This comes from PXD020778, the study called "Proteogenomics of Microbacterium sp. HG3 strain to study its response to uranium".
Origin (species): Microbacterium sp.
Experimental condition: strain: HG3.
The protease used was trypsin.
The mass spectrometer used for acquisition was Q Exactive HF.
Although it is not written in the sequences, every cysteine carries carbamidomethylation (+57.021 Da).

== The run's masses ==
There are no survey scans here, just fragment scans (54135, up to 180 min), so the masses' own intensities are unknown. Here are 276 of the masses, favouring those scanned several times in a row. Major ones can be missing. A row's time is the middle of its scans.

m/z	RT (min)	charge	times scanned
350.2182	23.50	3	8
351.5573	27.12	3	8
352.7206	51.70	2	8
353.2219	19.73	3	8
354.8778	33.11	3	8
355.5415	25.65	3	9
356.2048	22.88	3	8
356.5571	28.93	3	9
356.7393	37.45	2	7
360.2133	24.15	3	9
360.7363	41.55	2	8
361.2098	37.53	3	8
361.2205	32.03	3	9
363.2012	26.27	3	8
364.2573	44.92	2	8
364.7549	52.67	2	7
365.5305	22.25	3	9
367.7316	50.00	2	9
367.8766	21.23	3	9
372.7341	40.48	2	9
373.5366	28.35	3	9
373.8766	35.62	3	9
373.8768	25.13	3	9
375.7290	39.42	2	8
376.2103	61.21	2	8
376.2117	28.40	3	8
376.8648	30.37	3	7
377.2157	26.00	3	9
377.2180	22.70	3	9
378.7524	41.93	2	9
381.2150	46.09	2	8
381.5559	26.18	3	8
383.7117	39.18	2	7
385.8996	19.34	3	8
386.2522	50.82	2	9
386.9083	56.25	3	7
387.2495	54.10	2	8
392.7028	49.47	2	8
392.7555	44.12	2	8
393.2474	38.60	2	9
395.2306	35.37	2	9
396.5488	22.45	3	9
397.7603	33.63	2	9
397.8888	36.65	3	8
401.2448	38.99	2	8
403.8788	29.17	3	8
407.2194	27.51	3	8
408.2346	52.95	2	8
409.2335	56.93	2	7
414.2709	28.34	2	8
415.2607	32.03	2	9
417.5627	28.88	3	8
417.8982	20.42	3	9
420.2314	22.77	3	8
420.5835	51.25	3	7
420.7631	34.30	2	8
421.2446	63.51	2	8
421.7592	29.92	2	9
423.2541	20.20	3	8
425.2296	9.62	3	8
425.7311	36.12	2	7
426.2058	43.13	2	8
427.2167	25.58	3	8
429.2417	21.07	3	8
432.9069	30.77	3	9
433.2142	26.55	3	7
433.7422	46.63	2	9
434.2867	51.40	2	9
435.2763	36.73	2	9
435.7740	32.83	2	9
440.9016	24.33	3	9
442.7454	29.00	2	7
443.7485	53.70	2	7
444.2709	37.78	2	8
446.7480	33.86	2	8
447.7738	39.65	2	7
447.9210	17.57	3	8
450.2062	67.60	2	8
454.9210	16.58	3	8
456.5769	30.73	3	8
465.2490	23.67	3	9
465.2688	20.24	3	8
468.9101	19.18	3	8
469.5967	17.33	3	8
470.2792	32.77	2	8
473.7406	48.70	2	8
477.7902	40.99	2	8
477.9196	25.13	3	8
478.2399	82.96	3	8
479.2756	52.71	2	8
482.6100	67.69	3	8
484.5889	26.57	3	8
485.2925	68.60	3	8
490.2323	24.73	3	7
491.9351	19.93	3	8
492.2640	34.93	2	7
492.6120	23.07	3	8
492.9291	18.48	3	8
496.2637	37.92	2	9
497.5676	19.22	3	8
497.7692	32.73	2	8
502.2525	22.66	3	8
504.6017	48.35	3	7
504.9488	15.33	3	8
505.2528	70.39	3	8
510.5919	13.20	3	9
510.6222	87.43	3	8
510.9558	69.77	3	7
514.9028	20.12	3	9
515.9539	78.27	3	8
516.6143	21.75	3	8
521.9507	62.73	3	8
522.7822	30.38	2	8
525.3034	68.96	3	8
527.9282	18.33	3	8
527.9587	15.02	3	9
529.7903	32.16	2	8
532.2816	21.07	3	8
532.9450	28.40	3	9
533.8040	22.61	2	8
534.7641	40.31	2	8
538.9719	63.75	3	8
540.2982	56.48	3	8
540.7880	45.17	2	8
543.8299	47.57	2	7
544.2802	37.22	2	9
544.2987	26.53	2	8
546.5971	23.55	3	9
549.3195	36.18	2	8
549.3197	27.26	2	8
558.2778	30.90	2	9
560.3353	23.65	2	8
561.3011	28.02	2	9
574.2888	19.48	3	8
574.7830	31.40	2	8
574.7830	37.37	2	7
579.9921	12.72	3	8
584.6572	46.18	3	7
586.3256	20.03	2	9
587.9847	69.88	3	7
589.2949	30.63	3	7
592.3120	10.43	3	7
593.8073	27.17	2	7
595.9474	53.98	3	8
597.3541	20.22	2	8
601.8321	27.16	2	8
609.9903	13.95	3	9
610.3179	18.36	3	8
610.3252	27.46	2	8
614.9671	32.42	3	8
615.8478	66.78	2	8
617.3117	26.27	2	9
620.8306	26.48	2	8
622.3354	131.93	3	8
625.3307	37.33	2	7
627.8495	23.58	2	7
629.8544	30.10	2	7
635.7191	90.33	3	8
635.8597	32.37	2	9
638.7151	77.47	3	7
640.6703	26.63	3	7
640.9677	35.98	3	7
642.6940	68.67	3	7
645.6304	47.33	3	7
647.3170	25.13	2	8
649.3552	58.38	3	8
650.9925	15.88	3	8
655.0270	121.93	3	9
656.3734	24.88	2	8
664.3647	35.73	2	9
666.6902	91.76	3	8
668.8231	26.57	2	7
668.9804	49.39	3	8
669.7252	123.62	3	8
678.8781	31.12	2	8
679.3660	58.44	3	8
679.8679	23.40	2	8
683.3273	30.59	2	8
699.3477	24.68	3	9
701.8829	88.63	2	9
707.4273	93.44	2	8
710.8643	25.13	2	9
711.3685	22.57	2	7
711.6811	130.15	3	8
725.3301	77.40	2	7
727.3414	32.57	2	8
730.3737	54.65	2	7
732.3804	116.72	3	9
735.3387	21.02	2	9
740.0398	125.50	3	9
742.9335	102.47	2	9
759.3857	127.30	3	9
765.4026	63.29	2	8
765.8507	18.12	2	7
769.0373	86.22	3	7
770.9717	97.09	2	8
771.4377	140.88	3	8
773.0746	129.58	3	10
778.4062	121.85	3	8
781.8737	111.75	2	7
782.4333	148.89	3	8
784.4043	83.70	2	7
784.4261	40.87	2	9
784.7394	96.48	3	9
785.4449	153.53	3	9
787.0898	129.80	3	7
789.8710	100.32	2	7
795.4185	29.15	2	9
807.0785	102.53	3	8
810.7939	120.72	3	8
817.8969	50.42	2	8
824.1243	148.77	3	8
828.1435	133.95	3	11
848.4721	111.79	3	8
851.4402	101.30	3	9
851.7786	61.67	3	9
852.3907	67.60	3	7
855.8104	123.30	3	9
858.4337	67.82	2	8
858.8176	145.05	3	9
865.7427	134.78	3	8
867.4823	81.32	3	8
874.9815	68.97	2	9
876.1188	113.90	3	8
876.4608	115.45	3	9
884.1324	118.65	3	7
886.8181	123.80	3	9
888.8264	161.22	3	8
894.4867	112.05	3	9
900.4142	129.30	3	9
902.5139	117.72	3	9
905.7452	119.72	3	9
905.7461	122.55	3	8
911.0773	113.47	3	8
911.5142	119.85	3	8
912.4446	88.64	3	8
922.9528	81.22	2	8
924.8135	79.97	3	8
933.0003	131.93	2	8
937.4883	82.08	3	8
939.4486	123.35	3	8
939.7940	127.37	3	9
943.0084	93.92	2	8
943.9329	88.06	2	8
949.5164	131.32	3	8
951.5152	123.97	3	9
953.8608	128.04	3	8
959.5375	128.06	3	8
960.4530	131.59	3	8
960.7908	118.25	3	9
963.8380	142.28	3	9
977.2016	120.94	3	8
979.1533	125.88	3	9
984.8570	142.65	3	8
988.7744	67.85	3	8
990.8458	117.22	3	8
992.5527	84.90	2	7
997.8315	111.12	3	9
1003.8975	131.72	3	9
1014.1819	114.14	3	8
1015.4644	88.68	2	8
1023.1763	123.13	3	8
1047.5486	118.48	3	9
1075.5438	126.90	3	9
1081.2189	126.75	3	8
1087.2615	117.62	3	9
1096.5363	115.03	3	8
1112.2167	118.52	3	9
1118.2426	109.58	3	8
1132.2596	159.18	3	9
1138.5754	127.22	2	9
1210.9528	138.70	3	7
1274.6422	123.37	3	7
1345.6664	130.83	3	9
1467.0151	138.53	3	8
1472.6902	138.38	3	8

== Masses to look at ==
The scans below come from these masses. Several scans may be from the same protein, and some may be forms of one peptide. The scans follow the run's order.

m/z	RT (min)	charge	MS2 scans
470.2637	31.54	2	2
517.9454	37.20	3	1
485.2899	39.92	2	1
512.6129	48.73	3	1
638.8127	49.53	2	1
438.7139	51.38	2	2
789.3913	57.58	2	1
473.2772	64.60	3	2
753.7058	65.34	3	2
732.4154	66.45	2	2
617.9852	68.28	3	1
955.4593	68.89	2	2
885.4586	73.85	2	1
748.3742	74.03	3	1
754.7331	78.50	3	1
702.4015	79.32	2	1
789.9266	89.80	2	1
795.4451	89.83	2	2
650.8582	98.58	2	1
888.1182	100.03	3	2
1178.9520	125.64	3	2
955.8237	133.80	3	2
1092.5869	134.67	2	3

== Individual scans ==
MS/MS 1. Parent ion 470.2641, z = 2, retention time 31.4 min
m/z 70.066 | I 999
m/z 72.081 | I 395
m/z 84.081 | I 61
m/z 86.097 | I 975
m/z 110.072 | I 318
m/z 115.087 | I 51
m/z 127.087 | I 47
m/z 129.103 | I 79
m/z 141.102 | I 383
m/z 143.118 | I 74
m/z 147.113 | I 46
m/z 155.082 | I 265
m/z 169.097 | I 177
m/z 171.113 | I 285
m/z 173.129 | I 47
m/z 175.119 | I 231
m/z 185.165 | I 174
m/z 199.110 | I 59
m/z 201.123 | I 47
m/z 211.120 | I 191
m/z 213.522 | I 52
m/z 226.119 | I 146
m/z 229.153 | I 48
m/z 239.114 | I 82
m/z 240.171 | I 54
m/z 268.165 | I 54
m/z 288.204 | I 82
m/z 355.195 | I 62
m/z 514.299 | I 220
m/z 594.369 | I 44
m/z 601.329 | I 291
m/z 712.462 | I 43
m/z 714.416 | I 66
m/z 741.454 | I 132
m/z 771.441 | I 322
Peaks accounted for: 175.12: y1 | 288.20: y2 | 514.30: y4 | 601.33: y5 | 714.42: y6 | 771.44: y7 | 169.10: b2 | 226.12: b3 | 141.10: a2 | 127.09: int. PG-CO | 143.12: int. GL-CO | 155.08: int. PG | 171.11: int. GL | 173.13: int. LS-CO | 201.12: int. LS | 268.17: int. PGL | 355.20: int. PGLS | 70.07: Imm-P | 86.10: Imm-L/I
Candidate: APGLSPELR
Conf.: high

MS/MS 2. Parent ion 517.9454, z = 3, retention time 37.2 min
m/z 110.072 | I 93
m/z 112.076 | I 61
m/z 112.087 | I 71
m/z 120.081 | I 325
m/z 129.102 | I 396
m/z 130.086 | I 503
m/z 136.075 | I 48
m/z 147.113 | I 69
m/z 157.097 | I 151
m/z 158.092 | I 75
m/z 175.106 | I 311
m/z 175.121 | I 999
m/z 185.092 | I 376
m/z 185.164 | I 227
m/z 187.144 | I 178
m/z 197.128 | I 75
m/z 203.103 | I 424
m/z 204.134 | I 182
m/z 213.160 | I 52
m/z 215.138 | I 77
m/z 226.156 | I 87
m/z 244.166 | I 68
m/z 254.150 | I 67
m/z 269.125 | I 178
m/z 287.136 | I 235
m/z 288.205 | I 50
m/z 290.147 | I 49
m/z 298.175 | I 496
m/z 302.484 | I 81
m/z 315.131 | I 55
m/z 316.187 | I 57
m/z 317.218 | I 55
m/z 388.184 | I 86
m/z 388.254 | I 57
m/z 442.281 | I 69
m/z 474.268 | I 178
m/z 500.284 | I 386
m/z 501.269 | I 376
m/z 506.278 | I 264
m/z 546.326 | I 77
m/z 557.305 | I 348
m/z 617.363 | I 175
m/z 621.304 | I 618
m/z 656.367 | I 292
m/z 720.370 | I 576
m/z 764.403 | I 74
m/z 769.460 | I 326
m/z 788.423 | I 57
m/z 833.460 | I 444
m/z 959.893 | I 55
Peaks accounted for: 147.11: y1 | 204.13: y2 | 317.22: y3 | 388.25: y4 | 546.33: y6 | 617.36: y7 | 764.40: y8 | 788.42: b7 | 129.10: y1-H2O | 130.09: y1-NH3 | 120.08: Imm-F
Candidate: VKQADFVM(ox)ASAALGK
Conf.: high
Another precursor seems to contribute: TTLVDAM(ox)LR (2+, m/z 518.28): 203.10: b2 | 288.21: y2 | 316.19: b3 | 506.28: y4 | 621.30: y5 | 720.37: y6 | 833.46: y7

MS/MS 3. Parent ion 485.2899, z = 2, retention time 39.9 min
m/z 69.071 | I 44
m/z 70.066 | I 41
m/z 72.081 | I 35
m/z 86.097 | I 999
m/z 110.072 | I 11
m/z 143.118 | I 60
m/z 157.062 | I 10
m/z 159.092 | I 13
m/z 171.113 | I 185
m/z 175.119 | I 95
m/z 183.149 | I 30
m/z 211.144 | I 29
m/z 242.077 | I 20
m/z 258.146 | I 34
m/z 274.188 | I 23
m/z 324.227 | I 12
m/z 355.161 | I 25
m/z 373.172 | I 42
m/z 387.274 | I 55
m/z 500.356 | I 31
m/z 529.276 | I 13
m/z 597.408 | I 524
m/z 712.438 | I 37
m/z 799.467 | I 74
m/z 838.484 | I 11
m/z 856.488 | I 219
Peaks accounted for: 175.12: y1 | 274.19: y2 | 387.27: y3 | 500.36: y4 | 597.41: y5 | 712.44: y6 | 799.47: y7 | 856.49: y8 | 171.11: b2 | 258.15: b3 | 373.17: b4 | 838.48: y8-H2O | 355.16: b4-H2O | 143.12: a2 | 183.15: int. PI-CO | 211.14: int. PI | 324.23: int. PIL | 70.07: Imm-P | 72.08: Imm-V | 86.10: Imm-L/I
Candidate: IGSDPILVR
Conf.: very high

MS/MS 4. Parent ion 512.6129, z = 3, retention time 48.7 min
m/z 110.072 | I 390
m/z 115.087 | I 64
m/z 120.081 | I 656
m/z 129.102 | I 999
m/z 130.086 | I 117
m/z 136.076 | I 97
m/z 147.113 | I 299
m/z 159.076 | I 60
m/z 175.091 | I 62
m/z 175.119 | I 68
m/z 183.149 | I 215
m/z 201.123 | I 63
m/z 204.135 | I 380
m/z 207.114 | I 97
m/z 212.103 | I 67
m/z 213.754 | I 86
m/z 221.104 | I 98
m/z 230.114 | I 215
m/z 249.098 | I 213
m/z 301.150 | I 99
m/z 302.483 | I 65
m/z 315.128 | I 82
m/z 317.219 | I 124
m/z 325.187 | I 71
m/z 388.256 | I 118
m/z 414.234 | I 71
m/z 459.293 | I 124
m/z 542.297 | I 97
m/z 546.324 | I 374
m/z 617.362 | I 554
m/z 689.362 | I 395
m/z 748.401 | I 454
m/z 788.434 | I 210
Relative to scan 2, this peptide measures about 16.00 Da lighter. Recurring here: that scan's b7, y1, y2, y3, y4, y6 and y7. Shifted by that mass: scan 2's y8 to 748.40.
Peaks accounted for: 147.11: y1 | 204.14: y2 | 317.22: y3 | 388.26: y4 | 459.29: y5 | 546.32: y6 | 617.36: y7 | 748.40: y8 | 542.30: b5 | 689.36: b6 | 788.43: b7 | 129.10: y1-H2O | 130.09: y1-NH3 | 159.08: int. AS | 212.10: int. ASA-H2O | 230.11: int. ASA | 301.15: int. ASAA | 315.13: int. QAD | 120.08: Imm-F
Candidate: VKQADFVMASAALGK
Conf.: very high

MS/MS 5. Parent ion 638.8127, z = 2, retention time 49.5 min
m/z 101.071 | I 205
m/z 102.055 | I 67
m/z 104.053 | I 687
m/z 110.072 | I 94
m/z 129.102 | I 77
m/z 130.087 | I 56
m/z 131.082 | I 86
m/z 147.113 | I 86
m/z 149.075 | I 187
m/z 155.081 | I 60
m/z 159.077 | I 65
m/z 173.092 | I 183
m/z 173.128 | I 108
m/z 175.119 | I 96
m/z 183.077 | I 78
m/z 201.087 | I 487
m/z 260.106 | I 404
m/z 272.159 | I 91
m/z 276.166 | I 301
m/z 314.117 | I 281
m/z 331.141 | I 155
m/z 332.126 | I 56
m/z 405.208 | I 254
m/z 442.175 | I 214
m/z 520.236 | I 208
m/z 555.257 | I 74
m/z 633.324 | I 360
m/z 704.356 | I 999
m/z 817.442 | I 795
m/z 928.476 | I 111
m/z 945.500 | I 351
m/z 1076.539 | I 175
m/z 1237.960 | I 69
Peaks accounted for: 175.12: y1 | 276.17: y2 | 405.21: y3 | 520.24: y4 | 633.32: y5 | 704.36: y6 | 817.44: y7 | 945.50: y8 | 1076.54: y9 | 201.09: b2 | 332.13: b3 | 928.48: y8-NH3 | 183.08: b2-H2O | 314.12: b3-H2O | 442.18: b4-H2O | 555.26: b5-H2O | 102.06: a1 | 173.09: a2 | 260.11: int. MQ | 331.14: int. AMQ | 101.07: Imm-Q | 104.05: Imm-M
Candidate: EAMQLALDETR
Conf.: very high

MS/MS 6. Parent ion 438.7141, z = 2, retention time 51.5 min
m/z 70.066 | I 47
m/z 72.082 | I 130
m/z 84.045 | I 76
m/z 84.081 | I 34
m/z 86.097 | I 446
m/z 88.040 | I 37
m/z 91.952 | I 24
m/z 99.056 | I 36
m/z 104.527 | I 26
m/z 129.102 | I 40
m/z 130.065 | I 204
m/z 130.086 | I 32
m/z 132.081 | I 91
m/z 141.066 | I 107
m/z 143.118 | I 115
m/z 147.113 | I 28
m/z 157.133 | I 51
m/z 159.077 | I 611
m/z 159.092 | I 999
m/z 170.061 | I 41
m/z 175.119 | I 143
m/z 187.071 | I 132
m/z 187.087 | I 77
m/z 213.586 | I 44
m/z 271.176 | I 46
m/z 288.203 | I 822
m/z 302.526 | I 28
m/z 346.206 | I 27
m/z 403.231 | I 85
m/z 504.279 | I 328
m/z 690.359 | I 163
Peaks accounted for: 175.12: y1 | 288.20: y2 | 403.23: y3 | 504.28: y4 | 690.36: y5 | 187.07: b2 | 271.18: y2-NH3 | 88.04: a1 | 159.08: a2 | 86.10: Imm-L/I | 159.09: Imm-W
Candidate: DAWTDLR
Conf.: very high

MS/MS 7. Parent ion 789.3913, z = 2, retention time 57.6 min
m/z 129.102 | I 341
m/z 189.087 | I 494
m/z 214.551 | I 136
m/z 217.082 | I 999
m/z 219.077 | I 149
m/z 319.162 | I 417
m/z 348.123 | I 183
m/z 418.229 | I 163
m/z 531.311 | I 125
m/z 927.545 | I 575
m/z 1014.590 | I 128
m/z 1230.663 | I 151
Peaks accounted for: 319.16: y3 | 418.23: y4 | 531.31: y5 | 927.55: y9 | 1014.59: y10 | 1230.66: y12 | 217.08: b2 | 348.12: b3 | 129.10: y1-H2O | 189.09: a2
Candidate: SEMSESPVTVIVN(deam)GK
Conf.: high

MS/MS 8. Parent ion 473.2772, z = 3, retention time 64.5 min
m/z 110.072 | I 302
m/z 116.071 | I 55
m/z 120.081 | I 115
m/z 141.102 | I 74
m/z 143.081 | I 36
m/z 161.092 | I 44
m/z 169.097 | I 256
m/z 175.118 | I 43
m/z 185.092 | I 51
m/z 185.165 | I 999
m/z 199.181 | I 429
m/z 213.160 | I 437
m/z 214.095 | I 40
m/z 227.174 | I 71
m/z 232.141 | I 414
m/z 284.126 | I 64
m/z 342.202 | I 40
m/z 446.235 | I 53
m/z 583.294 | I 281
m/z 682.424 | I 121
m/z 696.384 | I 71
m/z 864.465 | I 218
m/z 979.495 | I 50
Peaks accounted for: 175.12: y1 | 232.14: y2 | 446.24: y4 | 583.29: y5 | 696.38: y6 | 864.47: y8 | 979.50: y9 | 213.16: b2 | 185.17: a2 | 141.10: int. PA-CO | 169.10: int. PA | 199.18: int. LI-CO | 227.17: int. LI | 284.13: int. DPA | 342.20: int. LID | 110.07: Imm-H
Candidate: LVLIDPAIHVDGR
Conf.: very high

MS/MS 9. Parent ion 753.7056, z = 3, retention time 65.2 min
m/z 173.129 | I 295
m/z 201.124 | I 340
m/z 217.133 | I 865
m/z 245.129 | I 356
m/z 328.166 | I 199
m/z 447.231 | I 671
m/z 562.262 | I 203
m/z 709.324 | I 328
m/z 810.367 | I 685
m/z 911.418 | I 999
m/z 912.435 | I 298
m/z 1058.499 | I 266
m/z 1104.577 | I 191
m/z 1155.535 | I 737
Peaks accounted for: 447.23: y4 | 562.26: y5 | 709.32: y6 | 810.37: y7 | 911.42: y8 | 1058.50: y9 | 1155.54: y10 | 201.12: b2 | 1104.58: b10 | 173.13: a2 | 217.13: int. PF-CO | 245.13: int. PF
Candidate: ISLTEKGEM(ox)VPFTTFDTNGR
Conf.: high

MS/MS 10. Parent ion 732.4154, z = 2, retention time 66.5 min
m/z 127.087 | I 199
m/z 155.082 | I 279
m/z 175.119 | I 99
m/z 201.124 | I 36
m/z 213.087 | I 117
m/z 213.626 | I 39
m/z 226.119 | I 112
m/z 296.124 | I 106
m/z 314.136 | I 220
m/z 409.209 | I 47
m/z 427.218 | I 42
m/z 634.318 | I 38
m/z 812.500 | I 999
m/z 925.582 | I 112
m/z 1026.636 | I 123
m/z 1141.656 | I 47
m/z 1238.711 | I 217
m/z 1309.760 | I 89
Peaks accounted for: 175.12: y1 | 812.50: y8 | 925.58: y9 | 1026.64: y10 | 1141.66: y11 | 1238.71: y12 | 1309.76: y13 | 155.08: b2 | 226.12: b3 | 634.32: b7-H2O | 127.09: a2 | 213.09: int. PD | 296.12: int. PDT-H2O | 314.14: int. PDT | 427.22: int. PDTL
Candidate: GPAPDTLPSGAVLLR
Conf.: very high

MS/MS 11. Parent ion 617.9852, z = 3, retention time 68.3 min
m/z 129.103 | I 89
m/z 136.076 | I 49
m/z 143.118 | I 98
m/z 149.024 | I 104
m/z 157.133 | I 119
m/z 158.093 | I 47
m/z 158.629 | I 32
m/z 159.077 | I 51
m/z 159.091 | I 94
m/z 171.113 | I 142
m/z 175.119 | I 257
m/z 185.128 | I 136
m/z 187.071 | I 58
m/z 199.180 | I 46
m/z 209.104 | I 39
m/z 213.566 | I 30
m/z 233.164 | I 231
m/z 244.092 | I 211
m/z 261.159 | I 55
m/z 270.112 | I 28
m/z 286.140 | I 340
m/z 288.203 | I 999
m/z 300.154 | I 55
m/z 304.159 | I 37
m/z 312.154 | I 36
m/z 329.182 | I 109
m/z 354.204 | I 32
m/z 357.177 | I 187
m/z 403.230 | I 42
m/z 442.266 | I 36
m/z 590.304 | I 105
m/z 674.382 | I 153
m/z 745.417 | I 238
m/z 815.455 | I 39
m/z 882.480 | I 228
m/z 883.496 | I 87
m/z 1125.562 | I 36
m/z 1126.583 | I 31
Peaks accounted for: 175.12: y1 | 288.20: y2 | 403.23: y3 | 674.38: y6 | 745.42: y7 | 882.48: y8 | 171.11: b2 | 286.14: b3 | 357.18: b4 | 158.09: y1-NH3 | 329.18: y6-NH3²⁺ | 590.30: y11-NH3²⁺ | 143.12: a2 | 157.13: int. AL-CO | 159.08: int. DA-CO | 185.13: int. AL | 187.07: int. DA | 209.10: int. HA | 244.09: int. GDA | 300.15: int. DAL | 159.09: Imm-W
Candidate: LGDALADAGWHATAVDLR
Conf.: very high

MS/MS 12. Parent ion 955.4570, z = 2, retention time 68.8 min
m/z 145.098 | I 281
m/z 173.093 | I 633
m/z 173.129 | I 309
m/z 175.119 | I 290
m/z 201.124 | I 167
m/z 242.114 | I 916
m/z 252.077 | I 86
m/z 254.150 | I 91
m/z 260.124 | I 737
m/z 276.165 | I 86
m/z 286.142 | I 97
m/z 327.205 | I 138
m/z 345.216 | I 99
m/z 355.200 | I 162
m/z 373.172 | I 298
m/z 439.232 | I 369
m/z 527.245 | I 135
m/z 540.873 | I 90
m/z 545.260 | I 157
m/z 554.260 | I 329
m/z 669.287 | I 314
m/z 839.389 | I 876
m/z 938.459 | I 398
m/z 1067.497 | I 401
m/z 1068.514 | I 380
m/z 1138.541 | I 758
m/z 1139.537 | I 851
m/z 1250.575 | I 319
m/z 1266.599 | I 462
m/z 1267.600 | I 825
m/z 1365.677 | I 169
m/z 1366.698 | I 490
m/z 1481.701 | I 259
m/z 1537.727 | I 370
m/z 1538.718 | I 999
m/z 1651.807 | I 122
Peaks accounted for: 175.12: y1 | 276.17: y2 | 439.23: y3 | 554.26: y4 | 669.29: y5 | 839.39: y7 | 938.46: y8 | 1067.50: y9 | 1138.54: y10 | 1266.60: y11 | 1365.68: y12 | 1537.73: y14 | 173.09: b2 | 260.12: b3 | 545.26: b6 | 242.11: b3-H2O | 355.20: b4-H2O | 527.25: b6-H2O | 145.10: a2 | 173.13: int. SI-CO | 201.12: int. SI | 286.14: int. IGD | 373.17: int. SIGD | 1139.54: y10 isotope
Candidate: TASIGDVQAEVGIDDYTR
Conf.: very high

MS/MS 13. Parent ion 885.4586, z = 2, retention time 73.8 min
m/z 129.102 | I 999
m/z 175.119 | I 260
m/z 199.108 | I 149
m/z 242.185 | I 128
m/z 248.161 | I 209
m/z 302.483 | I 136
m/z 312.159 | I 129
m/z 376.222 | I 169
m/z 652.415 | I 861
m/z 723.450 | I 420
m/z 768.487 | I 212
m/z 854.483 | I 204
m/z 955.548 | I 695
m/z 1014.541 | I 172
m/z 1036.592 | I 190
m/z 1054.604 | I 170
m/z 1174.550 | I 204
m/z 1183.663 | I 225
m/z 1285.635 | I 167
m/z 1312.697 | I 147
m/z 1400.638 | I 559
Peaks accounted for: 175.12: y1 | 652.42: y6 | 723.45: y7 | 854.48: y8 | 955.55: y9 | 1054.60: y10 | 1183.66: y11 | 1312.70: y12 | 1036.59: y10-H2O
Candidate: ASIDAEEVTMAPPALVR
Conf.: very high

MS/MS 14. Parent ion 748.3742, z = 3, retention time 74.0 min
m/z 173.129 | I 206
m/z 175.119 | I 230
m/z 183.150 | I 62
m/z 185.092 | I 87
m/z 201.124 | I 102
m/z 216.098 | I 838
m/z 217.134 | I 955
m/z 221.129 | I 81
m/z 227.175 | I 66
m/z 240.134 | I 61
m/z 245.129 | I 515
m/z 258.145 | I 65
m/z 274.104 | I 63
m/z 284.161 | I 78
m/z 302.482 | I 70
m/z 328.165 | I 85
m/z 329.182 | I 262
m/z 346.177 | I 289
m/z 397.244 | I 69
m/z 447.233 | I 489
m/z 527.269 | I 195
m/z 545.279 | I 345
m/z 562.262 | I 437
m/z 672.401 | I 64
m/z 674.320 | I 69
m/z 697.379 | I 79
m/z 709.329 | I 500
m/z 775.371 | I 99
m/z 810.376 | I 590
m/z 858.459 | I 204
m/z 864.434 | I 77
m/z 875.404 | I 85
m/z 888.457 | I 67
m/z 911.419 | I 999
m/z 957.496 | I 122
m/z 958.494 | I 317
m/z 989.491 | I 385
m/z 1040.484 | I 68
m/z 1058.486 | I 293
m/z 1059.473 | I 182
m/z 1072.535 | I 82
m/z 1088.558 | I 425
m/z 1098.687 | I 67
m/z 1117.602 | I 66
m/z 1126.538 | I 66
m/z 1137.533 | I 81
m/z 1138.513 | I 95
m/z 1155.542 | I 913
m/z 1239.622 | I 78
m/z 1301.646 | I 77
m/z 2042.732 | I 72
Against scan 9, this peptide measures about 15.99 Da lighter. The peaks in common include that scan's b2, y4, y5, y6, y7, y8, y9 and y10. Moved by the same mass: that scan's b10 to 1088.56.
Peaks accounted for: 175.12: y1 | 346.18: y3 | 447.23: y4 | 562.26: y5 | 709.33: y6 | 810.38: y7 | 911.42: y8 | 1058.49: y9 | 1155.54: y10 | 201.12: b2 | 672.40: b6 | 858.46: b8 | 989.49: b9 | 1088.56: b10 | 1040.48: y9-H2O | 1137.53: y10-H2O | 1138.51: y10-NH3 | 397.24: b4-H2O | 173.13: a2 | 217.13: int. PF-CO | 240.13: int. EK-H2O | 245.13: int. PF | 258.15: int. EK
Candidate: ISLTEKGEMVPFTTFDTNGR
Conf.: very high
Another precursor seems to contribute: TNLLGSEILGTANPYAVGGTHR (3+, m/z 747.73): 216.10: b2 | 329.18: b3 | 527.27: y5 | 697.38: y7 | 957.50: y9

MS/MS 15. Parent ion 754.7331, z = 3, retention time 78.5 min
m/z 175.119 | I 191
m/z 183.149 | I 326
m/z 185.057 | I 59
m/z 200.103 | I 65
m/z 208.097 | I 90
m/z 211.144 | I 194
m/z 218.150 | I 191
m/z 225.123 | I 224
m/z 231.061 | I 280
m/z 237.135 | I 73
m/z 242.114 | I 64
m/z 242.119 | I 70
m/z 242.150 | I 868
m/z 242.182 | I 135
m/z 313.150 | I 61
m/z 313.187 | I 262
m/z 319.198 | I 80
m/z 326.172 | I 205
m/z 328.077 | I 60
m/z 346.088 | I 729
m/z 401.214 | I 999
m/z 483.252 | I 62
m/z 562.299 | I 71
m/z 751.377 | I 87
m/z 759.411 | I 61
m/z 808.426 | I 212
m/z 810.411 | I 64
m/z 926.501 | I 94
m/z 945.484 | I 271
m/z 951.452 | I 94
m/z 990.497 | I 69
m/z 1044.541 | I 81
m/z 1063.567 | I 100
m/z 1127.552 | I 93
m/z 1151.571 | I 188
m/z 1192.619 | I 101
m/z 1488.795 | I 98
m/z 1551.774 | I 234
Peaks accounted for: 175.12: y1 | 401.21: y3 | 990.50: y8 | 1127.55: y9 | 1551.77: y13 | 242.15: b2 | 313.19: b3 | 1044.54: b19²⁺ | 926.50: y8-CH4SO | 225.12: b2-NH3 | 483.25: b5-H2O | 183.15: int. PI-CO | 200.10: int. QA | 211.14: int. PI | 237.14: int. VH | 326.17: int. PLD | 562.30: int. PLDVH
Candidate: IQATSPIPLDVHLM(ox)ITDPER
Conf.: high

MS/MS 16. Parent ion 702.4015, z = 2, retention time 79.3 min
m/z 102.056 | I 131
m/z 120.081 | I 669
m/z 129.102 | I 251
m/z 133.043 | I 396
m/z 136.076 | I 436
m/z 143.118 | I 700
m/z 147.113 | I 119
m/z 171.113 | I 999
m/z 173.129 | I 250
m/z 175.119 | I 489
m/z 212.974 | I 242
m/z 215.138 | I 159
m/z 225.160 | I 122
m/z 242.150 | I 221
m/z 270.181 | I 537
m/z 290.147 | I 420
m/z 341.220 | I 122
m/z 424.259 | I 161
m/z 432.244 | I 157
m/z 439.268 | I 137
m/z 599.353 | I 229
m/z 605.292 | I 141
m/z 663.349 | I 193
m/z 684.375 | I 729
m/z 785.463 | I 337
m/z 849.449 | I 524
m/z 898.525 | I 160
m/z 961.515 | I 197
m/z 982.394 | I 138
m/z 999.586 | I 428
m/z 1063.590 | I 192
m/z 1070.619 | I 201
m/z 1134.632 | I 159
Peaks accounted for: 175.12: y1 | 663.35: y5 | 849.45: y7 | 1063.59: y9 | 1134.63: y10 | 171.11: b2 | 270.18: b3 | 341.22: b4 | 599.35: y5-CH4SO | 999.59: y9-CH4SO | 1070.62: y10-CH4SO | 424.26: b5-H2O | 143.12: a2 | 102.06: Imm-E
Candidate: GIVATLSVVELM(ox)R
Conf.: very high

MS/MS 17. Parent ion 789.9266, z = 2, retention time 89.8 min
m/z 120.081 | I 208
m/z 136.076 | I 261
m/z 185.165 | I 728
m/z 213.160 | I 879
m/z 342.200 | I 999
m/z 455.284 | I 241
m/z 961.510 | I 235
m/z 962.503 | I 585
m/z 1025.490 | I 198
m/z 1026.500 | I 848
Peaks accounted for: 1025.49: y9 | 213.16: b2 | 342.20: b3 | 185.17: a2 | 455.28: int. LEVL | 120.08: Imm-F
Candidate: VLEVLPSIM(ox)AEFSK
Conf.: low

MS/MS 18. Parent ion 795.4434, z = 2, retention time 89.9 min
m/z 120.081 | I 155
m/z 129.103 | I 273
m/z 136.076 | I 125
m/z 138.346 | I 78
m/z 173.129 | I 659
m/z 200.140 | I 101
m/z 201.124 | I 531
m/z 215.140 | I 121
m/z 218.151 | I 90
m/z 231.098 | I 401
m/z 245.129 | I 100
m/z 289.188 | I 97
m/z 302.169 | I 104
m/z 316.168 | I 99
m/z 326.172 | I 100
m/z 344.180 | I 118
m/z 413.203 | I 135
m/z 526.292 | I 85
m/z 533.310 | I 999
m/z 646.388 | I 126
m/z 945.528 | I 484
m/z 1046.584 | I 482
Peaks accounted for: 218.15: y2 | 289.19: y3 | 533.31: y5 | 646.39: y6 | 945.53: y9 | 1046.58: y10 | 201.12: b2 | 302.17: b3 | 129.10: y1-H2O | 200.14: y2-H2O | 413.20: b4-H2O | 526.29: b5-H2O | 173.13: a2 | 215.14: int. LT | 231.10: int. TE | 245.13: int. PF | 316.17: int. PFA | 326.17: int. TEL-H2O | 344.18: int. TEL | 120.08: Imm-F
Candidate: TVTELTGIEIPFAAK
Conf.: very high

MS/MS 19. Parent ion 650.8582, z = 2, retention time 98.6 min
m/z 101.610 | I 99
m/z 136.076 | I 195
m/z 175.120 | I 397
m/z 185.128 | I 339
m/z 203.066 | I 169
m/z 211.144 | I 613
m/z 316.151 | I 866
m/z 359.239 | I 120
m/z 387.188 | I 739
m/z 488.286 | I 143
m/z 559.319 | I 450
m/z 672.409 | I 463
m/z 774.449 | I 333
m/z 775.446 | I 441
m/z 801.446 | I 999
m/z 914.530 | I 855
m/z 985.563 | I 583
Peaks accounted for: 175.12: y1 | 359.24: y3 | 488.29: y4 | 559.32: y5 | 672.41: y6 | 801.45: y7 | 914.53: y8 | 985.56: y9 | 203.07: b2 | 316.15: b3 | 387.19: b4 | 185.13: int. LA
Candidate: SDLAIELAEALR
Conf.: very high

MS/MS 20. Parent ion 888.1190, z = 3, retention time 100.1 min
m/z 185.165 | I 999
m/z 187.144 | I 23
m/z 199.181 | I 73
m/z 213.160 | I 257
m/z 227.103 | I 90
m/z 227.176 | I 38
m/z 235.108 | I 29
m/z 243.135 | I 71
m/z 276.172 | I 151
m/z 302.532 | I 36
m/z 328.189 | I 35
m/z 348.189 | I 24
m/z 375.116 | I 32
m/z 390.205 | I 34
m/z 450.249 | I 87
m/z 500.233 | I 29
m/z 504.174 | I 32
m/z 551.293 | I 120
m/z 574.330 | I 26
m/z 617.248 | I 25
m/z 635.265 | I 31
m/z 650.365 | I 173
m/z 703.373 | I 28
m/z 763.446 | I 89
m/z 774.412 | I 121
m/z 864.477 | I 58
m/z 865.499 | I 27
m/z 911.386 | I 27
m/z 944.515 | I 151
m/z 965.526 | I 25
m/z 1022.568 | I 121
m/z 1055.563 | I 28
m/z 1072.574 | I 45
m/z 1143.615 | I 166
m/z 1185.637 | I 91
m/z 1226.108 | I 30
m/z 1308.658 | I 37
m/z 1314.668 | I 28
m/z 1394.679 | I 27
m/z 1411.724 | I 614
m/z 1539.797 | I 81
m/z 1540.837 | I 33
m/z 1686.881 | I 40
Peaks accounted for: 450.25: y4 | 551.29: y5 | 650.37: y6 | 763.45: y7 | 864.48: y8 | 965.53: y9 | 1022.57: y10 | 1185.64: y11 | 1314.67: y12 | 1411.72: y13 | 1539.80: y14 | 1686.88: y15 | 213.16: b2 | 328.19: b3 | 500.23: b5 | 1394.68: y13-NH3 | 185.17: a2 | 227.10: int. PE | 235.11: int. SF | 243.14: int. LE | 276.17: int. FK | 348.19: int. SFL | 375.12: int. DGDS | 390.21: int. FLE
Candidate: LVDGDSFLEFKPEYGTTLVTGFAR
Conf.: very high

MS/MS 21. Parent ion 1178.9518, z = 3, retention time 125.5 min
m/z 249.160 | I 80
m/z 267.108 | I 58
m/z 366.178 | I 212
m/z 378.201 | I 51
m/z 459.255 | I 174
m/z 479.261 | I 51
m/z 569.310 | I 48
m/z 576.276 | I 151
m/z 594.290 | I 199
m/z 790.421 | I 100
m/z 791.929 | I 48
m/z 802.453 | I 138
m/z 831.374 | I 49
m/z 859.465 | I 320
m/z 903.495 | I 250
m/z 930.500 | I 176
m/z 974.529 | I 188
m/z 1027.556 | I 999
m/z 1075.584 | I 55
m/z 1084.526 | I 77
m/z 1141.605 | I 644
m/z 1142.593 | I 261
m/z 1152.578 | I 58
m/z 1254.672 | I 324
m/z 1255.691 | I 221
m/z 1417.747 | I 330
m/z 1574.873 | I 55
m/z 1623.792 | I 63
Peaks accounted for: 459.26: y5 | 802.45: y8 | 859.47: y9 | 930.50: y10 | 1027.56: y11 | 1141.61: y12 | 1254.67: y13 | 1417.75: y14 | 267.11: b2 | 366.18: b3 | 479.26: b4 | 594.29: b5 | 790.42: b7 | 903.50: b8 | 974.53: b9 | 1075.58: b10 | 1142.59: y22-H2O²⁺ | 576.28: b5-H2O | 378.20: int. TLY | 569.31: int. PAGPFV
Candidate: EHVIDPVLATTGLDLDDVTLYINPAGPFVTGGPK
Conf.: very high

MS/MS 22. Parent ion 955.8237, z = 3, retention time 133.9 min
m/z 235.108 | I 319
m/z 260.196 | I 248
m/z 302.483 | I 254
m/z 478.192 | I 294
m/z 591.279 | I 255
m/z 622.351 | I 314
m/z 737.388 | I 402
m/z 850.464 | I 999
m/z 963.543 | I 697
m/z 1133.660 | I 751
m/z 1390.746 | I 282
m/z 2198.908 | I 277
Peaks accounted for: 260.20: y2 | 622.35: y5 | 737.39: y6 | 850.46: y7 | 963.54: y8 | 1133.66: y10 | 1390.75: y12 | 235.11: b2 | 478.19: b4 | 591.28: b5
Candidate: FSDQIAADVSQELAEQGLILDSFQIK
Conf.: high

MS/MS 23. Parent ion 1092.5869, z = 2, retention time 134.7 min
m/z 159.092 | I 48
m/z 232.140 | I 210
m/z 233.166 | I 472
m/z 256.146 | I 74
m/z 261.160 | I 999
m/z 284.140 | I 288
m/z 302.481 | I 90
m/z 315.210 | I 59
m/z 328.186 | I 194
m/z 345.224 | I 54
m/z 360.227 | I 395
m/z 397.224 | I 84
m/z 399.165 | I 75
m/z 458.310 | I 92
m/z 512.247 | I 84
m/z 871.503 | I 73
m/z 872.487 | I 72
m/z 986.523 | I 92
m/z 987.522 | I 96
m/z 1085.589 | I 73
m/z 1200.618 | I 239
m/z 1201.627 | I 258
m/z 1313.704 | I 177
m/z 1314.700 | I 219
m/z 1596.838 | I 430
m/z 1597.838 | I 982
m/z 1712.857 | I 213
Peaks accounted for: 232.14: y2 | 345.22: y3 | 458.31: y4 | 871.50: y8 | 986.52: y9 | 1085.59: y10 | 1200.62: y11 | 1313.70: y12 | 1596.84: y14 | 261.16: b2 | 360.23: b3 | 233.17: a2 | 256.15: int. PW-CO | 284.14: int. PW | 328.19: int. VLD | 397.22: int. PWL | 399.17: int. DPW | 512.25: int. LDPW | 159.09: Imm-W | 987.52: y9 isotope | 1201.63: y11 isotope | 1314.70: y12 isotope
Candidate: LFVLDPWLDVDQDAVLLGR
Conf.: very high

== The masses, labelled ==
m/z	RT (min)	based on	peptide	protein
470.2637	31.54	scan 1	APGLSPELR	-
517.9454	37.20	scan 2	VKQADFVM(ox)ASAALGK	ABC transporter permease (A0A4Y4B8Z2)
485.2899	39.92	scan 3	IGSDPILVR	SPFH domain-containing protein (A0AAJ5VCI7)
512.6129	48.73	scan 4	VKQADFVMASAALGK	ABC transporter permease (A0A4Y4B8Z2)
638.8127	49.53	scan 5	EAMQLALDETR	-
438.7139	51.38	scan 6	DAWTDLR	ABC transporter permease (A0A4Y4B8Z2)
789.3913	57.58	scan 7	SEMSESPVTVIVN(deam)GK	SPFH domain-containing protein (A0AAJ5VCI7)
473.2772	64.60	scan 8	LVLIDPAIHVDGR	AB hydrolase-1 domain-containing protein (A0A4Y4B4W1)
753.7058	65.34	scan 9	ISLTEKGEM(ox)VPFTTFDTNGR	-
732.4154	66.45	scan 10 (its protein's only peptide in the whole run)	GPAPDTLPSGAVLLR	GTP cyclohydrolase I (A0ACD4B7F9) (rests on one peptide)
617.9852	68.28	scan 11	LGDALADAGWHATAVDLR	AB hydrolase-1 domain-containing protein (A0A4Y4B4W1)
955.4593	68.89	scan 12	TASIGDVQAEVGIDDYTR	-
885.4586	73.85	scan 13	ASIDAEEVTMAPPALVR	-
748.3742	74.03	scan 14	ISLTEKGEMVPFTTFDTNGR	-
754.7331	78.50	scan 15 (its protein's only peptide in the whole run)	IQATSPIPLDVHLM(ox)ITDPER	rpe (rests on one peptide)
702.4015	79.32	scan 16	GIVATLSVVELM(ox)R	SPFH domain-containing protein (A0AAJ5VCI7)
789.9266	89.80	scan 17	VLEVLPSIM(ox)AEFSK (uncertain)	SPFH domain-containing protein (A0AAJ5VCI7), if the peptide is right
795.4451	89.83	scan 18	TVTELTGIEIPFAAK	-
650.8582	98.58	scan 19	SDLAIELAEALR	-
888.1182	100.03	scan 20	LVDGDSFLEFKPEYGTTLVTGFAR	-
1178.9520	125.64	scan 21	EHVIDPVLATTGLDLDDVTLYINPAGPFVTGGPK	-
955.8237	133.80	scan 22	FSDQIAADVSQELAEQGLILDSFQIK	SPFH domain-containing protein (A0AAJ5VCI7)
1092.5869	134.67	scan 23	LFVLDPWLDVDQDAVLLGR	-

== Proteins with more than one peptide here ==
- Scans 2, 4 and 6: 2 peptides of ABC transporter permease (MLI01_17750, A0A4Y4B8Z2, Microbacterium maritypicum). These scans cover residues 35-41 and 198-212 of its 313 residues.
- Scans 3, 7, 16 and 22: 4 peptides of SPFH domain-containing protein (PWF71_03425, A0AAJ5VCI7, Microbacterium maritypicum). These scans cover residues 66-80, 124-132, 159-171 and 176-201 of its 534 residues. Scan 17 may belong here too.
- Scans 8 and 11: 2 peptides of AB hydrolase-1 domain-containing protein (MLI01_06270, A0A4Y4B4W1, Microbacterium maritypicum). These scans cover residues 4-21 and 79-91 of its 219 residues.